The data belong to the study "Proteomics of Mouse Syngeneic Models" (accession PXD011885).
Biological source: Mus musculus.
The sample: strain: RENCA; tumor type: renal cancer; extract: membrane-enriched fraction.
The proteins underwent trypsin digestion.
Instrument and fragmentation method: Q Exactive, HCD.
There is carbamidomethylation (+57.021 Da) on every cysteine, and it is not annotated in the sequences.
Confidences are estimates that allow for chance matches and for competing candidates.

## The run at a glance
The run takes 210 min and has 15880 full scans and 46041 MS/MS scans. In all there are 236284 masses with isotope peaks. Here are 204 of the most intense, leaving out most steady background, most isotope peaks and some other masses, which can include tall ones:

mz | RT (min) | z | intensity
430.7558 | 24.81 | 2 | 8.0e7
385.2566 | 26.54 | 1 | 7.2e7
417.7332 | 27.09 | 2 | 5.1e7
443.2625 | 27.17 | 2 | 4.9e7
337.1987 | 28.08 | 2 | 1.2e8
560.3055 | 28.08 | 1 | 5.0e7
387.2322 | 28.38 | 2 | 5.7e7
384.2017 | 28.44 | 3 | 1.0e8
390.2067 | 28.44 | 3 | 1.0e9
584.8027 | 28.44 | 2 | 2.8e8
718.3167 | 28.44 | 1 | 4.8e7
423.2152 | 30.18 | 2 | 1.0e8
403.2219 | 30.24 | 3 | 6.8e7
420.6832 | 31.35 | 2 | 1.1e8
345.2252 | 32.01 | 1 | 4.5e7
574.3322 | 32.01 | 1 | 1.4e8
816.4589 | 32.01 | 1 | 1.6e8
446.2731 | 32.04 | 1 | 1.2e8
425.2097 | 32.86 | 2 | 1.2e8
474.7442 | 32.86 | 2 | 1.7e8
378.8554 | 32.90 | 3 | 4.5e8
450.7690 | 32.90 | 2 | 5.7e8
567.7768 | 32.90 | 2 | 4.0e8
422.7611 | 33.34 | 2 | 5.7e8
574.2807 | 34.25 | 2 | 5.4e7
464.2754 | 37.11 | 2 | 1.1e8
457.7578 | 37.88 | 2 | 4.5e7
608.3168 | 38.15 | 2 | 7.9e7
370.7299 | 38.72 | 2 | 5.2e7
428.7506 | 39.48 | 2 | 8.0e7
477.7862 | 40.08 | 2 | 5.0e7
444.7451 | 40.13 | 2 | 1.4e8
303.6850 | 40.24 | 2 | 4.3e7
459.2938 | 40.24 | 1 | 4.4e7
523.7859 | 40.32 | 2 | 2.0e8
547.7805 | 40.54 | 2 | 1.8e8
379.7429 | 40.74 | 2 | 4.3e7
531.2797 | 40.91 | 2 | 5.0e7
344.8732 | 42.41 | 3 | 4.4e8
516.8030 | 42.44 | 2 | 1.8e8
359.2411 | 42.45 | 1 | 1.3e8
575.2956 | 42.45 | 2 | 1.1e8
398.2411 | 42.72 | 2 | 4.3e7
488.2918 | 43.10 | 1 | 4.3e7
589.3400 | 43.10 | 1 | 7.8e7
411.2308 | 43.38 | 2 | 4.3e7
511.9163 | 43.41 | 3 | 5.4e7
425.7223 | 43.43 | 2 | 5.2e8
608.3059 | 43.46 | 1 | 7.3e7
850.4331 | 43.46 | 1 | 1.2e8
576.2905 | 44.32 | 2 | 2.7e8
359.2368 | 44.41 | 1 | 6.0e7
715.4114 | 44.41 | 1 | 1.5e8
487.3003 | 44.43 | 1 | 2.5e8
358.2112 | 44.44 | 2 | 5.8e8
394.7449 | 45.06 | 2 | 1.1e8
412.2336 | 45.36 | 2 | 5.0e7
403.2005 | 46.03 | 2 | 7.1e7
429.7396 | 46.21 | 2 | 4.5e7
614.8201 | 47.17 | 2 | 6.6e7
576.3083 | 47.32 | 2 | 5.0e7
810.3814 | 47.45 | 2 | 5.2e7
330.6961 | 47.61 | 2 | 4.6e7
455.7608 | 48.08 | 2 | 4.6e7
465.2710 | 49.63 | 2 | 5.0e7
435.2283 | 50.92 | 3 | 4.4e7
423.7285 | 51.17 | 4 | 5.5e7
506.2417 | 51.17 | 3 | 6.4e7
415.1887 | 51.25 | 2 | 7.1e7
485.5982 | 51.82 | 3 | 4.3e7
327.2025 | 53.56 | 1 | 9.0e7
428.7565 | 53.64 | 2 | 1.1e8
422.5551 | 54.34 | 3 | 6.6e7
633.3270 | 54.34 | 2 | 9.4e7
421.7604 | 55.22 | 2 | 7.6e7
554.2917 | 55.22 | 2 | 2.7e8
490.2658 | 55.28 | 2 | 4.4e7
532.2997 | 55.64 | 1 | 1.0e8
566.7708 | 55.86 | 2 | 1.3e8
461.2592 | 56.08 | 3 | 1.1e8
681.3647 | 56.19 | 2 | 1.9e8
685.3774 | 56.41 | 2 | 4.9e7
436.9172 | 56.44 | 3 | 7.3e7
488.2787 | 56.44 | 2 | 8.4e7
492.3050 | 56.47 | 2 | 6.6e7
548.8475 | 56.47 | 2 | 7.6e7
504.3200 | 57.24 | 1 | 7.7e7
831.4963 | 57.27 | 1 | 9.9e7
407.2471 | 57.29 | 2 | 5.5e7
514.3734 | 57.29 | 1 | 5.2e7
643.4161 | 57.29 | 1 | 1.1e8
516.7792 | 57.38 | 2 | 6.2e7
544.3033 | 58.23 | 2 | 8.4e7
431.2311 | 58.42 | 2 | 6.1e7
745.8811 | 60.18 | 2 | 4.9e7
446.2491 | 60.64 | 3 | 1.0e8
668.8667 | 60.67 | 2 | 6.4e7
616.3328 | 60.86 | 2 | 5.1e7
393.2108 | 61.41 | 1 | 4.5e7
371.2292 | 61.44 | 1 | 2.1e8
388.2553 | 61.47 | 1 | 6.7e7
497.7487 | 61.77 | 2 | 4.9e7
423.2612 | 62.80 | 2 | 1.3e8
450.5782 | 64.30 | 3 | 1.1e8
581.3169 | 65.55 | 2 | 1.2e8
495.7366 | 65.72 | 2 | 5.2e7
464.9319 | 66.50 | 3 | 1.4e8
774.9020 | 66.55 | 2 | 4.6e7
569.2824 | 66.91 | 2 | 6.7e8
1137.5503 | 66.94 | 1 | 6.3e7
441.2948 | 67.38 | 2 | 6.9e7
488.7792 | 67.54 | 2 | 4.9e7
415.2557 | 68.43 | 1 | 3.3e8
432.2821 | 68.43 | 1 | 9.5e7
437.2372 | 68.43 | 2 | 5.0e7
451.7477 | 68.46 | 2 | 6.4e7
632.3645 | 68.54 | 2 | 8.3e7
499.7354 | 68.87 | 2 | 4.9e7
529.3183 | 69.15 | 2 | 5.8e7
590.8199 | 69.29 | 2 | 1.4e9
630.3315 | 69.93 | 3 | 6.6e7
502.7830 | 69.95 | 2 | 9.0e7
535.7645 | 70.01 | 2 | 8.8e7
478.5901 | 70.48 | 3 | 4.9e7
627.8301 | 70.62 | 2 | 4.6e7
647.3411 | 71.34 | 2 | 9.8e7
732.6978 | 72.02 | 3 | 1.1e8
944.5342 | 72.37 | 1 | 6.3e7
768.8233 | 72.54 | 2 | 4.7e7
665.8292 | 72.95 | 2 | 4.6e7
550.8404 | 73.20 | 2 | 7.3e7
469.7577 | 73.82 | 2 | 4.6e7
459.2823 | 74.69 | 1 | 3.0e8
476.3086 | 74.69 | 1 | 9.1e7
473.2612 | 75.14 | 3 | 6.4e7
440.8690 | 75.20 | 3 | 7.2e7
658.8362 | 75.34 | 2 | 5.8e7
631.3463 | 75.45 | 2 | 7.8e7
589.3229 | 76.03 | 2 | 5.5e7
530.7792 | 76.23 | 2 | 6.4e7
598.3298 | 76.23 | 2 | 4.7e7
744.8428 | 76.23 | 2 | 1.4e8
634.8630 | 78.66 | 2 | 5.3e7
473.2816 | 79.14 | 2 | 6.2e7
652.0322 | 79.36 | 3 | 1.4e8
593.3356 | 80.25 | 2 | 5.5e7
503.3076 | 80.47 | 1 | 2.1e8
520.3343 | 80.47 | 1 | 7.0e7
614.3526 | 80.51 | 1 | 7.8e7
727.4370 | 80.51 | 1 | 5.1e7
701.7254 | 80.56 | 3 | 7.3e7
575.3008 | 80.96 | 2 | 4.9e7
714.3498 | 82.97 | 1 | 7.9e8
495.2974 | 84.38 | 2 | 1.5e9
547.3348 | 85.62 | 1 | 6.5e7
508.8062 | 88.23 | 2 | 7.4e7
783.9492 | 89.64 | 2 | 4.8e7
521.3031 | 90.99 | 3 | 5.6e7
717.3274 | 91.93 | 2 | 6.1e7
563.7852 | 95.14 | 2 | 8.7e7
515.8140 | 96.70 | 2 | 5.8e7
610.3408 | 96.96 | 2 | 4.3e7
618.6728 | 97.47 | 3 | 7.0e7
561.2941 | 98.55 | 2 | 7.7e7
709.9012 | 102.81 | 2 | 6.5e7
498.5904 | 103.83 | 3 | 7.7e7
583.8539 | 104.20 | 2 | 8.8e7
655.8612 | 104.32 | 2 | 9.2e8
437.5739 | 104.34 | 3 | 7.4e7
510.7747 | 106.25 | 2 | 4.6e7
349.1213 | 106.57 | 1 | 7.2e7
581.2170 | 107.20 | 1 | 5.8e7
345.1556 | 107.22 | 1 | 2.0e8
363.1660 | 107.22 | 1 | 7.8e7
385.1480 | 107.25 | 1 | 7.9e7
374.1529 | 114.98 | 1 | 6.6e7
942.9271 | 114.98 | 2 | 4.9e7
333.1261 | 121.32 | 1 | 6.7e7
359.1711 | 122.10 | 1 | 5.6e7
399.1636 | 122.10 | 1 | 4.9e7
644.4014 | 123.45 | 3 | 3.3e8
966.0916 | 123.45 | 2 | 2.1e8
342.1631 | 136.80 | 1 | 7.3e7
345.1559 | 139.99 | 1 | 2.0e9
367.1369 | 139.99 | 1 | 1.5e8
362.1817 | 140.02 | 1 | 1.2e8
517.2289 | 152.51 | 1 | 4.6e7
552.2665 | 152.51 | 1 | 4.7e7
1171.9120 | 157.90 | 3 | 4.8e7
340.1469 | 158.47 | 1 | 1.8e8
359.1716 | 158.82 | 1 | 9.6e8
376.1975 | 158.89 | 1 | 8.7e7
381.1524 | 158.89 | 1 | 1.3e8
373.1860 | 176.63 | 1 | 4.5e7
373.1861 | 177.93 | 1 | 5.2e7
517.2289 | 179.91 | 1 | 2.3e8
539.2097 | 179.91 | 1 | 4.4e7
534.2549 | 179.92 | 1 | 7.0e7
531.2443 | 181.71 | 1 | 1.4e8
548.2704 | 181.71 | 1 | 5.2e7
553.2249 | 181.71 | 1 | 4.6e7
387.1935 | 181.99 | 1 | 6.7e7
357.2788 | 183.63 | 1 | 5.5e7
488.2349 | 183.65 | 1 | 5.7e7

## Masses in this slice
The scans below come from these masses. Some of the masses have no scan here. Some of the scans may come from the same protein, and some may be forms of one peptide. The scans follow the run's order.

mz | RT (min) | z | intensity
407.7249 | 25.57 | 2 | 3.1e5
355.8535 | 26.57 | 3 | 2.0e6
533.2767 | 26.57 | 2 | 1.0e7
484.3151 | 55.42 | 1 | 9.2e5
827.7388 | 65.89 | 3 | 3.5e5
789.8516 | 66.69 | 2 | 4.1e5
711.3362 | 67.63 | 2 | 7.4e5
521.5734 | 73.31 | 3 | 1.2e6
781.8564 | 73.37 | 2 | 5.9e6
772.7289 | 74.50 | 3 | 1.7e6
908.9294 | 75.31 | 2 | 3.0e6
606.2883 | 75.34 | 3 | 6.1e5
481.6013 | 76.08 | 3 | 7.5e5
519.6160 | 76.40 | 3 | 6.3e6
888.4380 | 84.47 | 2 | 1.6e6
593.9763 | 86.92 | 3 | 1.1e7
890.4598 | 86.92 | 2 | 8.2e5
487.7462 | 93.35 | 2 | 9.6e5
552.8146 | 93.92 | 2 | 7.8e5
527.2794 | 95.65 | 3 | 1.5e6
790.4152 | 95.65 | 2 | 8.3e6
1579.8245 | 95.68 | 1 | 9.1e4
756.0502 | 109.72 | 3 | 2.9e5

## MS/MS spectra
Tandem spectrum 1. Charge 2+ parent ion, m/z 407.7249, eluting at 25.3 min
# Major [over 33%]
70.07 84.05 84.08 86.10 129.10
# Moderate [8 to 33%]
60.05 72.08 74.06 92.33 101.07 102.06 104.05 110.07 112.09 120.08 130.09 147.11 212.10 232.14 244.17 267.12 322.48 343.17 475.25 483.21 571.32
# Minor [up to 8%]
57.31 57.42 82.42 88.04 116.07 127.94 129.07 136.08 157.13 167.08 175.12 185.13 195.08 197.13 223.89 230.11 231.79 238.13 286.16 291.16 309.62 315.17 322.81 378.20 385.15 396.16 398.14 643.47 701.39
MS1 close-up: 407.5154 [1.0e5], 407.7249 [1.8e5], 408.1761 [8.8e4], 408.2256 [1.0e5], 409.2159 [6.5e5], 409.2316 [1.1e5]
Annotated peaks: no assignments
ID: unidentified

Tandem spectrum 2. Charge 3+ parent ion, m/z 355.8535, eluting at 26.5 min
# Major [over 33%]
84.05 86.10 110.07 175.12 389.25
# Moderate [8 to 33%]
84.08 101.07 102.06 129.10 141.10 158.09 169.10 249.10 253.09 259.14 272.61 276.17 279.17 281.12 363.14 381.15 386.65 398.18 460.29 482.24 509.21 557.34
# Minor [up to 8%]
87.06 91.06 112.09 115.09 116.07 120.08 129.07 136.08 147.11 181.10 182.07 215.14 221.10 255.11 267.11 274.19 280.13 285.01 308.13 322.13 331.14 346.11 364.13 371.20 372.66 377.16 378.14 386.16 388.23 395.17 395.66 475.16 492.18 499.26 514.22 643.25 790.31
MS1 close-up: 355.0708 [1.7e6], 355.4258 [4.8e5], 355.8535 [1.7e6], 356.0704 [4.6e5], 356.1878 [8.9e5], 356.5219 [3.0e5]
Annotated peaks:
175.12  y1
276.17  y2
389.25  y3
460.29  y4
557.34  y5
279.17  y5 2+
253.09  b2
381.15  b3
509.21  b4
255.11  b4 2+
158.09  y1-NH3
259.14  y2-NH3
363.14  b3-H2O
364.13  b3-NH3
182.07  b3-H2O 2+
492.18  b4-NH3
141.10  internal PA-CO
169.10  internal PA
215.14  internal IT
84.05  immonium Q-NH3
86.10  immonium L/I
101.07  immonium Q
110.07  immonium H
112.09  immonium R-NH3
ID: HDQQPAITR
Posterior probability: 99%
Close rivals: nothing close

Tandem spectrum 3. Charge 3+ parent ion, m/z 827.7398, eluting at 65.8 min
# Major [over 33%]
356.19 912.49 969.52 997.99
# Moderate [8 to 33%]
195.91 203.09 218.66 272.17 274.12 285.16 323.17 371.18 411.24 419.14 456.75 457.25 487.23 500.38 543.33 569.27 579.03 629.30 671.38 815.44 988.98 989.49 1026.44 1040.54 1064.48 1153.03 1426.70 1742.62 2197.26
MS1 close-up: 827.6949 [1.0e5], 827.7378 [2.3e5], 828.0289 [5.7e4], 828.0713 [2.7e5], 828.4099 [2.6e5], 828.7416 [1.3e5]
Annotated peaks:
272.17  y2
543.33  y5
671.38  y7
815.44  y9
912.49  y10
456.75  y10 2+
969.52  y11
1040.54  y12
1426.70  y18
997.99  y25 2+
203.09  b2
274.12  b3
487.23  b6
988.98  y25-H2O 2+
989.49  y25-NH3 2+
285.16  internal AAAA
ID: MAAAAAPGSGNGVGGGGGTAGPGSGAGTLPR
Posterior probability: 90%
Close rivals: nothing close

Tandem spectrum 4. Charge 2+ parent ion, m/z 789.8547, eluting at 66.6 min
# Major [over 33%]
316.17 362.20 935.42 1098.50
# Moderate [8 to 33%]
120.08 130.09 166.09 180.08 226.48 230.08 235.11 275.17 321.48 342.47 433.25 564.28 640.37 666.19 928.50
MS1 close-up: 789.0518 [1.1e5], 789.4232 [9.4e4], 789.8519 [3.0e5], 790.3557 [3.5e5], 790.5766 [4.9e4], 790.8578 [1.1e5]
Annotated peaks:
275.17  y2
362.20  y3
433.25  y4
564.28  y5
935.42  y8
1098.50  y9
235.11  b2
130.09  y1-NH3
316.17  b3-H2O
120.08  immonium F
ID: FSVM(ox)YNEQMASQK
Posterior probability: 99%
Close rivals: nothing close

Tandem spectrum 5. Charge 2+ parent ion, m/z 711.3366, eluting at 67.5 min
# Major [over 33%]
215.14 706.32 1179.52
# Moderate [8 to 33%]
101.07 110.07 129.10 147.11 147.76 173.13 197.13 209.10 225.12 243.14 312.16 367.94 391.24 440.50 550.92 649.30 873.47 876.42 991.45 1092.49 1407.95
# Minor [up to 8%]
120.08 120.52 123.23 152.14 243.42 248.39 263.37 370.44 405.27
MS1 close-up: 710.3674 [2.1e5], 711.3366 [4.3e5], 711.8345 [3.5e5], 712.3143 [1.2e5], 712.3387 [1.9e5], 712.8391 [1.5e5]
Annotated peaks:
147.11  y1
649.30  y6
706.32  y7
876.42  y9
991.45  y10
1092.49  y11
1179.52  y12
243.14  b2
129.10  y1-H2O
225.12  b2-H2O
312.16  b3-H2O
215.14  a2
ID: EISTDGLGGGDCLK
Posterior probability: 99%
Close rivals: nothing close

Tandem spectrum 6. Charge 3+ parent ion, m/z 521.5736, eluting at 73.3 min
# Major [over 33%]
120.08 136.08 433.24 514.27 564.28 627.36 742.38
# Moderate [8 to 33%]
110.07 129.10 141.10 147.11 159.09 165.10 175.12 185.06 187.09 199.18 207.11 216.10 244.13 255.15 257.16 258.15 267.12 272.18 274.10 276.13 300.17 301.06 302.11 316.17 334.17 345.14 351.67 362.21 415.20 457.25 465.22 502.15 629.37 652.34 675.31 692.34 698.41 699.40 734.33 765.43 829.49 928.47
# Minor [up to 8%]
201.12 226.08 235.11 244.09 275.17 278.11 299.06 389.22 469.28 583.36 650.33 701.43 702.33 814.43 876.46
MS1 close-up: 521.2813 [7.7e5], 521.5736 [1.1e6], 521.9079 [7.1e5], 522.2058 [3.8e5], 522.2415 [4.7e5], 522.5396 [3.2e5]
Relative to scan 4, the neutral mass is about 16.00 Da lighter. The peaks in common include scan 4's b2, y2, y3, y4 and y5.
Annotated peaks:
147.11  y1
275.17  y2
362.21  y3
433.24  y4
564.28  y5
692.34  y6
235.11  b2
334.17  b3
465.22  b4
129.10  y1-H2O
257.16  y2-H2O
258.15  y2-NH3
675.31  y6-NH3
316.17  b3-H2O
207.11  a2
120.08  immonium F
136.08  immonium Y
ID: FSVMYNEQMASQK
Posterior probability: 99%
Close rivals: nothing close

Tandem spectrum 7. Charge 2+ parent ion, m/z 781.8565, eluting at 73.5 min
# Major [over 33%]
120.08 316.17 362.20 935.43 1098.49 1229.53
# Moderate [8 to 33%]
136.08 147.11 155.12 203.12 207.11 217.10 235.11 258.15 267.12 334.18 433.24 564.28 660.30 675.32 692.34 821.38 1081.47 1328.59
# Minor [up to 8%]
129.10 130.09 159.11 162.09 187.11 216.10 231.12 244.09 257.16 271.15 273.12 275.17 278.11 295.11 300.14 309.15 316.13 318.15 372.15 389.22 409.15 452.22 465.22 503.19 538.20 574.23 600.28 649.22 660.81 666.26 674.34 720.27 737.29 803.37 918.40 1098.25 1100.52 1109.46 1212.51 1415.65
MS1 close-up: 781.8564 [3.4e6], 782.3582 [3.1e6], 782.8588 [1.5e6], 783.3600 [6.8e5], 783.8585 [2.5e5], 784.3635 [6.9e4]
The same neutral mass as scan 6, in a different charge state and at about the same time. Shared peaks include scan 6's b3, b4, y1, y2, y3, y4, y5 and y6.
Annotated peaks:
147.11  y1
275.17  y2
362.20  y3
433.24  y4
564.28  y5
692.34  y6
821.38  y7
935.43  y8
1098.49  y9
1229.53  y10
1328.59  y11
235.11  b2
334.18  b3
465.22  b4
129.10  y1-H2O
130.09  y1-NH3
257.16  y2-H2O
258.15  y2-NH3
674.34  y6-H2O
675.32  y6-NH3
803.37  y7-H2O
918.40  y8-NH3
1081.47  y9-NH3
1212.51  y10-NH3
217.10  b2-H2O
316.17  b3-H2O
207.11  a2
159.11  internal SV-CO
187.11  internal SV
203.12  internal VM-CO
216.10  internal SQ
231.12  internal VM
244.09  internal NE
267.12  internal MY-CO
278.11  internal YN
295.11  internal MY
300.14  internal SVM-H2O
318.15  internal SVM
372.15  internal NEQ
409.15  internal MYN
120.08  immonium F
136.08  immonium Y
ID: FSVMYNEQMASQK
Posterior probability: 99%
Close rivals: nothing close

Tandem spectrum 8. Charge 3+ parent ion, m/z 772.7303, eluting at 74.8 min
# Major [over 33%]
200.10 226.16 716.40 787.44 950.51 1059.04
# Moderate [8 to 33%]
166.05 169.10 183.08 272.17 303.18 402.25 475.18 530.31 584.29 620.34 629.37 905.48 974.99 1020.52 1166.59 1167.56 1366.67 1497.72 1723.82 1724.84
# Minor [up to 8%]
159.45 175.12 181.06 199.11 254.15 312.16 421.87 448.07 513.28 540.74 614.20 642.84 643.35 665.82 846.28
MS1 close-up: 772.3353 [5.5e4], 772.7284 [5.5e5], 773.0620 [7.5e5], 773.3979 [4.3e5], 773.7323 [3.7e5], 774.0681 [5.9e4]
Annotated peaks:
175.12  y1
303.18  y2
402.25  y3
530.31  y4
629.37  y5
716.40  y6
787.44  y7
950.51  y8
1166.59  y10
1497.72  y13
1723.82  y15
974.99  y17 2+
1059.04  y19 2+
200.10  b2
1366.67  b13
513.28  y4-NH3
183.08  b2-NH3
169.10  internal PA
226.16  internal PK
620.34  internal PAPKPE
ID: AQPAPKPEPSFSEYASVQVQR
Posterior probability: 99%
Close rivals: nothing close

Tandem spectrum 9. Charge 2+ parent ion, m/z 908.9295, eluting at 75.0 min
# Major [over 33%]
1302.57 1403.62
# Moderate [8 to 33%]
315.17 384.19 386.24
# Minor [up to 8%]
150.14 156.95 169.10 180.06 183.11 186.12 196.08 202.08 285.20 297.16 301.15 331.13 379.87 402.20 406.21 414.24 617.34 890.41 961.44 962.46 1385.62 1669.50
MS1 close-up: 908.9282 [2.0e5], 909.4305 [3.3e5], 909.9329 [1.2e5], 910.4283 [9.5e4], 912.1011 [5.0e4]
Annotated peaks:
406.21  y3
890.41  y7
961.44  y8
1302.57  y11
1403.62  y12
315.17  b3
414.24  b4
1385.62  y12-H2O
183.11  b2-H2O
297.16  b3-H2O
386.24  a4
202.08  internal SN
301.15  internal SNV
402.20  internal SNVT
ID: ISNVTPEDAGTYYCVK
Posterior probability: 90%
Close rivals: nothing close

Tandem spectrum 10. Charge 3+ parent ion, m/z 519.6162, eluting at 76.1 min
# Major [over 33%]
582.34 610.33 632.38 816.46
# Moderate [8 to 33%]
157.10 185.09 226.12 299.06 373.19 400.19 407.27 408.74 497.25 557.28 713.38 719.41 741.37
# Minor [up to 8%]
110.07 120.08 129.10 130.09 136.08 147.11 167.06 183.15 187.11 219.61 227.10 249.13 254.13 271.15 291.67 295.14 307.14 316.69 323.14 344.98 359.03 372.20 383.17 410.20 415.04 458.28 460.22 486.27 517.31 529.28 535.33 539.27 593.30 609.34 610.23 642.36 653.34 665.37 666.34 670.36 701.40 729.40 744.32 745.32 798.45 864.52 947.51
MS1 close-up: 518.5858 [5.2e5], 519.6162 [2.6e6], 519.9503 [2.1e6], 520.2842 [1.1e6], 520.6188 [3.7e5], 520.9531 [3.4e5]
Annotated peaks:
147.11  y1
407.27  y3
535.33  y4
632.38  y5
316.69  y5 2+
719.41  y6
816.46  y7
408.74  y7 2+
947.51  y8
271.15  b2
400.19  b3
497.25  b4
249.13  b4 2+
610.33  b5
741.37  b6
129.10  y1-H2O
130.09  y1-NH3
701.40  y6-H2O
798.45  y7-H2O
713.38  y12-NH3 2+
254.13  b2-NH3
383.17  b3-NH3
593.30  b5-NH3
372.20  a3
582.34  a5
157.10  internal PS-CO
185.09  internal PS
226.12  internal PQ
227.10  internal EP
373.19  internal PQF
410.20  internal PSPQ
460.22  internal SPQF
557.28  internal PSPQF
670.36  internal PSPQFI
120.08  immonium F
ID: NREPLMPSPQFIK
Posterior probability: 99%
Close rivals: nothing close

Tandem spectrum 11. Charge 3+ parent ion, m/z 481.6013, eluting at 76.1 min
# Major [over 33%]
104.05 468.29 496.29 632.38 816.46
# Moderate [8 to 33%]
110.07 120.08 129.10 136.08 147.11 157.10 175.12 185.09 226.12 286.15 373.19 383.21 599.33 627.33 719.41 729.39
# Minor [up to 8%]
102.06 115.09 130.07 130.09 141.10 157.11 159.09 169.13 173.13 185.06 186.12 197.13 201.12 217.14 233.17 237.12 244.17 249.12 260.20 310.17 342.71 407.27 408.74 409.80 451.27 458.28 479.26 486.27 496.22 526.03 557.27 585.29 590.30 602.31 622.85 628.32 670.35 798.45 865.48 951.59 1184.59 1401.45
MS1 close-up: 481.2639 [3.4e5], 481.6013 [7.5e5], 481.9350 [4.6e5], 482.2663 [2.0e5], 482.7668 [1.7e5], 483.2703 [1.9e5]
Compared with scan 10, the neutral mass is about 114.04 Da lighter. Recurring here: scan 10's y1, y3, y5, y6, y7 and y7 2+. Moved by the same mass: that scan's b3 to 286.15 (b2 here), b4 to 383.21 (b3 here), b5 to 496.29 (b4 here), b6 to 627.33 (b5 here).
Annotated peaks:
147.11  y1
260.20  y2
407.27  y3
632.38  y5
719.41  y6
816.46  y7
408.74  y7 2+
286.15  b2
383.21  b3
496.29  b4
627.33  b5
129.10  y1-H2O
130.09  y1-NH3
798.45  y7-H2O
479.26  b4-NH3
468.29  a4
599.33  a5
157.10  internal PS-CO
185.09  internal PS
226.12  internal PQ
373.19  internal PQF
486.27  internal PQFI
557.27  internal PSPQF
670.35  internal PSPQFI
102.06  immonium E
104.05  immonium M
120.08  immonium F
ID: REPLMPSPQFIK
Posterior probability: 99%
Close rivals: nothing close

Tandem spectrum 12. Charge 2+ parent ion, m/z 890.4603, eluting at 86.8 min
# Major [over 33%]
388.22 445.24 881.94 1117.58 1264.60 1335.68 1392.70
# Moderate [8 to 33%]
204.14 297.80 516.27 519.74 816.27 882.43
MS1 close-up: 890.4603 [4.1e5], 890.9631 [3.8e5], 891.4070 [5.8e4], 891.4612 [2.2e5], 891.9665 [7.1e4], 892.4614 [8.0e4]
Annotated peaks:
204.14  y2
388.22  y4
445.24  y5
516.27  y6
1117.58  b9
1335.68  b11
1392.70  b12
881.94  prec-NH3 2+
ID: RELFSNLQEFAGPSGK
Posterior probability: 90%
Close rivals: nothing close

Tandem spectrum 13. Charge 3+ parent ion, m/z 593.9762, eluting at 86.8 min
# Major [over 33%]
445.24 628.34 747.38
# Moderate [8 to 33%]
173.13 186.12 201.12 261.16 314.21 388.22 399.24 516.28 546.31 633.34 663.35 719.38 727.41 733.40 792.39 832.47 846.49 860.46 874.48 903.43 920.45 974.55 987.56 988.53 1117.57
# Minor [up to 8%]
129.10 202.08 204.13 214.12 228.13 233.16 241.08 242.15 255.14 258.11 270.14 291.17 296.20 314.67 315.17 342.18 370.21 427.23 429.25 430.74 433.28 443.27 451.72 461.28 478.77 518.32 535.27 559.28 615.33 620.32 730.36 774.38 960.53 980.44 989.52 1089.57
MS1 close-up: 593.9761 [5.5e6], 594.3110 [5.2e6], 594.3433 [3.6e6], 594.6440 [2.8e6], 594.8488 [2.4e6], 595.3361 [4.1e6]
Same neutral mass as scan 12, in a different charge state and at about the same time. Recurring here: that scan's b9, y2, y4, y5 and y6.
Annotated peaks:
204.13  y2
291.17  y3
388.22  y4
445.24  y5
516.28  y6
663.35  y7
792.39  y8
920.45  y9
399.24  b3
546.31  b4
633.34  b5
747.38  b6
860.46  b7
430.74  b7 2+
988.53  b8
1117.57  b9
559.28  b9 2+
129.10  y1-H2O
186.12  y2-H2O
370.21  y4-H2O
427.23  y5-H2O
214.12  y5-H2O 2+
774.38  y8-H2O
903.43  y9-NH3
451.72  y9-H2O 2+
615.33  b5-H2O
730.36  b6-NH3
719.38  a6
832.47  a7
960.53  a8
1089.57  a9
202.08  internal SN
228.13  internal NL
233.16  internal LF-CO
242.15  internal LQ
258.11  internal QE
261.16  internal LF
ID: RELFSNLQEFAGPSGK
Posterior probability: 99%
Close rivals: nothing close

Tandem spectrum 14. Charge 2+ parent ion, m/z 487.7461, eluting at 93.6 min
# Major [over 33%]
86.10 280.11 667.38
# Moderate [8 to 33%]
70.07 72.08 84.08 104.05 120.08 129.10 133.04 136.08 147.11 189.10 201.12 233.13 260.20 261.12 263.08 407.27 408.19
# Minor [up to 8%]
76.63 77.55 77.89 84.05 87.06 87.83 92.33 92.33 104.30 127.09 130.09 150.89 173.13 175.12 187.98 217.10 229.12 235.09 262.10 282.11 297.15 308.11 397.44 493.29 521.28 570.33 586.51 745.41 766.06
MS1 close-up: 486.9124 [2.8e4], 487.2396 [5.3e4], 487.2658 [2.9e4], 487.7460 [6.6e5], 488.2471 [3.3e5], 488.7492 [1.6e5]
Annotated peaks:
147.11  y1
260.20  y2
407.27  y3
570.33  y4
667.38  y5
308.11  b2
129.10  y1-H2O
130.09  y1-NH3
133.04  a1
280.11  a2
233.13  internal PY-CO
261.12  internal PY
408.19  internal FPY
521.28  internal PYFL
70.07  immonium P
84.08  immonium K-NH3
86.10  immonium L/I
120.08  immonium F
136.08  immonium Y
ID: CFPYFLK
Posterior probability: 99%
Close rivals: nothing close

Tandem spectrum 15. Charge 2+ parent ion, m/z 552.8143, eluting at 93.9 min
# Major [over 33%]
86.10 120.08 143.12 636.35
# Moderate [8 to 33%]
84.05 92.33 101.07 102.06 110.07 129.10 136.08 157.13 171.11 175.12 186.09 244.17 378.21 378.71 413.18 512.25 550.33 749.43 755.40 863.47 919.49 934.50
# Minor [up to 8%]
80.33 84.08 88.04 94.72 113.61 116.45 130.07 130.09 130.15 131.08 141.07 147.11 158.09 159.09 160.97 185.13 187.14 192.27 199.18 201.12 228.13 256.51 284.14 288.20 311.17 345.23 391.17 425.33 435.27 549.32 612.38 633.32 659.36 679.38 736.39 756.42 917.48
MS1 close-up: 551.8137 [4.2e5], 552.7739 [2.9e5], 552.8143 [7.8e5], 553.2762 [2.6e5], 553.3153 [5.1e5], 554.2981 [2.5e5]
Annotated peaks:
175.12  y1
288.20  y2
435.27  y3
549.32  y4
636.35  y5
749.43  y6
863.47  y7
934.50  y8
171.11  b2
158.09  y1-NH3
917.48  y8-NH3
143.12  a2
157.13  internal IA-CO
185.13  internal IA
186.09  internal AN
201.12  internal LS
228.13  internal NL
86.10  immonium L/I
120.08  immonium F
ID: GIANLSNFIR
Posterior probability: 99%
Close rivals: nothing close

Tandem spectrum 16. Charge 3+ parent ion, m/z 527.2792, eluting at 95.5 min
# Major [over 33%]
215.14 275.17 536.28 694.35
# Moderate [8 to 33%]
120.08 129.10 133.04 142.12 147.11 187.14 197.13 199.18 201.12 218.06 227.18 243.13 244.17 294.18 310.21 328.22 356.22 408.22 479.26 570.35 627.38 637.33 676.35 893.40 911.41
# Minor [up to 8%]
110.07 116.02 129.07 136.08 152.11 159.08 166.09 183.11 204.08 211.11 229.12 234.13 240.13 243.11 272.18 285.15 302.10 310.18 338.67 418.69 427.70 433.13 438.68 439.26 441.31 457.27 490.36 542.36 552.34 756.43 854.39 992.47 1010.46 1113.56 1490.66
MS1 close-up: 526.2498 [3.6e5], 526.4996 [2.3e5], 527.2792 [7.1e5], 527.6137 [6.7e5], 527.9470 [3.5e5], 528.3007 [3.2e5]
Annotated peaks:
147.11  y1
294.18  y2
408.22  y3
479.26  y4
240.13  y4 2+
536.28  y5
637.33  y6
694.35  y7
854.39  y8
427.70  y8 2+
911.41  y9
215.14  b2
328.22  b3
441.31  b4
570.35  b5
129.10  y1-H2O
676.35  y7-H2O
338.67  y7-H2O 2+
418.69  y8-H2O 2+
893.40  y9-H2O
992.47  y10-H2O
197.13  b2-H2O
310.21  b3-H2O
552.34  b5-H2O
187.14  a2
542.36  a5
129.07  internal GA
159.08  internal GT
199.18  internal LL-CO
201.12  internal EV-CO
211.11  internal EV-H2O
218.06  internal GC
227.18  internal LL
229.12  internal EV
243.11  internal GAN
243.13  internal LE
356.22  internal LLE
457.27  internal TLLE
120.08  immonium F
133.04  immonium C(cam)
ID: LTLLEVGCGTGANFK
Posterior probability: 99%
Close rivals: nothing close

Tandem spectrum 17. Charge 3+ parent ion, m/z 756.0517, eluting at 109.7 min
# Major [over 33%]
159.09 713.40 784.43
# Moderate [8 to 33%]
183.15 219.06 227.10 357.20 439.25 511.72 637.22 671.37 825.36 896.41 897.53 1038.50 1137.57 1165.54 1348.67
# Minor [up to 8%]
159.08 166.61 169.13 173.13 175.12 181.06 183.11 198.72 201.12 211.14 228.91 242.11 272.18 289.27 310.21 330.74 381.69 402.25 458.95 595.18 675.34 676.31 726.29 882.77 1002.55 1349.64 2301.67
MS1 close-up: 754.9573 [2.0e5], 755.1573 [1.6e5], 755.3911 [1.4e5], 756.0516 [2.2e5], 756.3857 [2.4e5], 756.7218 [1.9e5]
Annotated peaks:
175.12  y1
402.25  y3
713.40  y6
357.20  y6 2+
784.43  y7
897.53  y8
726.29  b6
825.36  b7
1165.54  b11-H2O
676.31  b12-H2O 2+
173.13  internal SL-CO
183.11  internal SL-H2O
201.12  internal SL
159.09  immonium W
ID: AWHSEDVSLGTWLAPVDVQR
Posterior probability: 90%
Close rivals: nothing close

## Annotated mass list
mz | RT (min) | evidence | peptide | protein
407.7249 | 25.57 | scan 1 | unlabelled | -
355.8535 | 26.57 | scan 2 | HDQQPAITR | Sirpa
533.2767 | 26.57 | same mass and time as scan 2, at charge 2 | HDQQPAITR | Sirpa
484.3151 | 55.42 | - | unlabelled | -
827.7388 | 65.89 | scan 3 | MAAAAAPGSGNGVGGGGGTAGPGSGAGTLPR | Tomm70
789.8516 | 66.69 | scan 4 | FSVM(ox)YNEQMASQK | Tmt1a
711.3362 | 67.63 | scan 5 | EISTDGLGGGDCLK | Agpat1
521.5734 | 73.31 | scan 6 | FSVMYNEQMASQK | Tmt1a
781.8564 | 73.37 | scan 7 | FSVMYNEQMASQK | Tmt1a
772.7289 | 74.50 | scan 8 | AQPAPKPEPSFSEYASVQVQR | Sirpa
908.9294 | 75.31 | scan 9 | ISNVTPEDAGTYYCVK | a variant or close relative of Sirpa
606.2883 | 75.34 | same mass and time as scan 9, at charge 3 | ISNVTPEDAGTYYCVK | a variant or close relative of Sirpa
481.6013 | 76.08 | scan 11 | REPLMPSPQFIK | Tomm70
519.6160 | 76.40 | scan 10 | NREPLMPSPQFIK | Tomm70
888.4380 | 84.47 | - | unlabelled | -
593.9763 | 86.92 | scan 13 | RELFSNLQEFAGPSGK | Tmt1a
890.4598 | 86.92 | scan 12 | RELFSNLQEFAGPSGK | Tmt1a
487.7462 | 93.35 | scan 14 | CFPYFLK | Tmt1a
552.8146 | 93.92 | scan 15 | GIANLSNFIR | Sirpa
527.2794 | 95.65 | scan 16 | LTLLEVGCGTGANFK | Tmt1a
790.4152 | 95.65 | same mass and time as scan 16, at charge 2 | LTLLEVGCGTGANFK | Tmt1a
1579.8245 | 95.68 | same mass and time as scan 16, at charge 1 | LTLLEVGCGTGANFK | Tmt1a
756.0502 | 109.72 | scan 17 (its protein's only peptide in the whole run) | AWHSEDVSLGTWLAPVDVQR | B3galt6 (rests on one peptide)

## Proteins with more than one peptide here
- Scans 2, 8, 9 and 15: 4 peptides of Tyrosine-protein phosphatase non-receptor type substrate 1 (Sirpa, P97797) or of its close relatives.
- Scans 3, 10 and 11: 3 peptides of Mitochondrial import receptor subunit TOM70 (Tomm70, Q9CZW5). These scans cover residues 11-41 and 249-261 of its 611 residues.
- Scans 4, 6, 7, 12, 13, 14 and 16: 4 peptides of UbiE1 (Tmt1a, Q1XG79). These scans cover residues 35-41 and 43-86 of its 246 residues.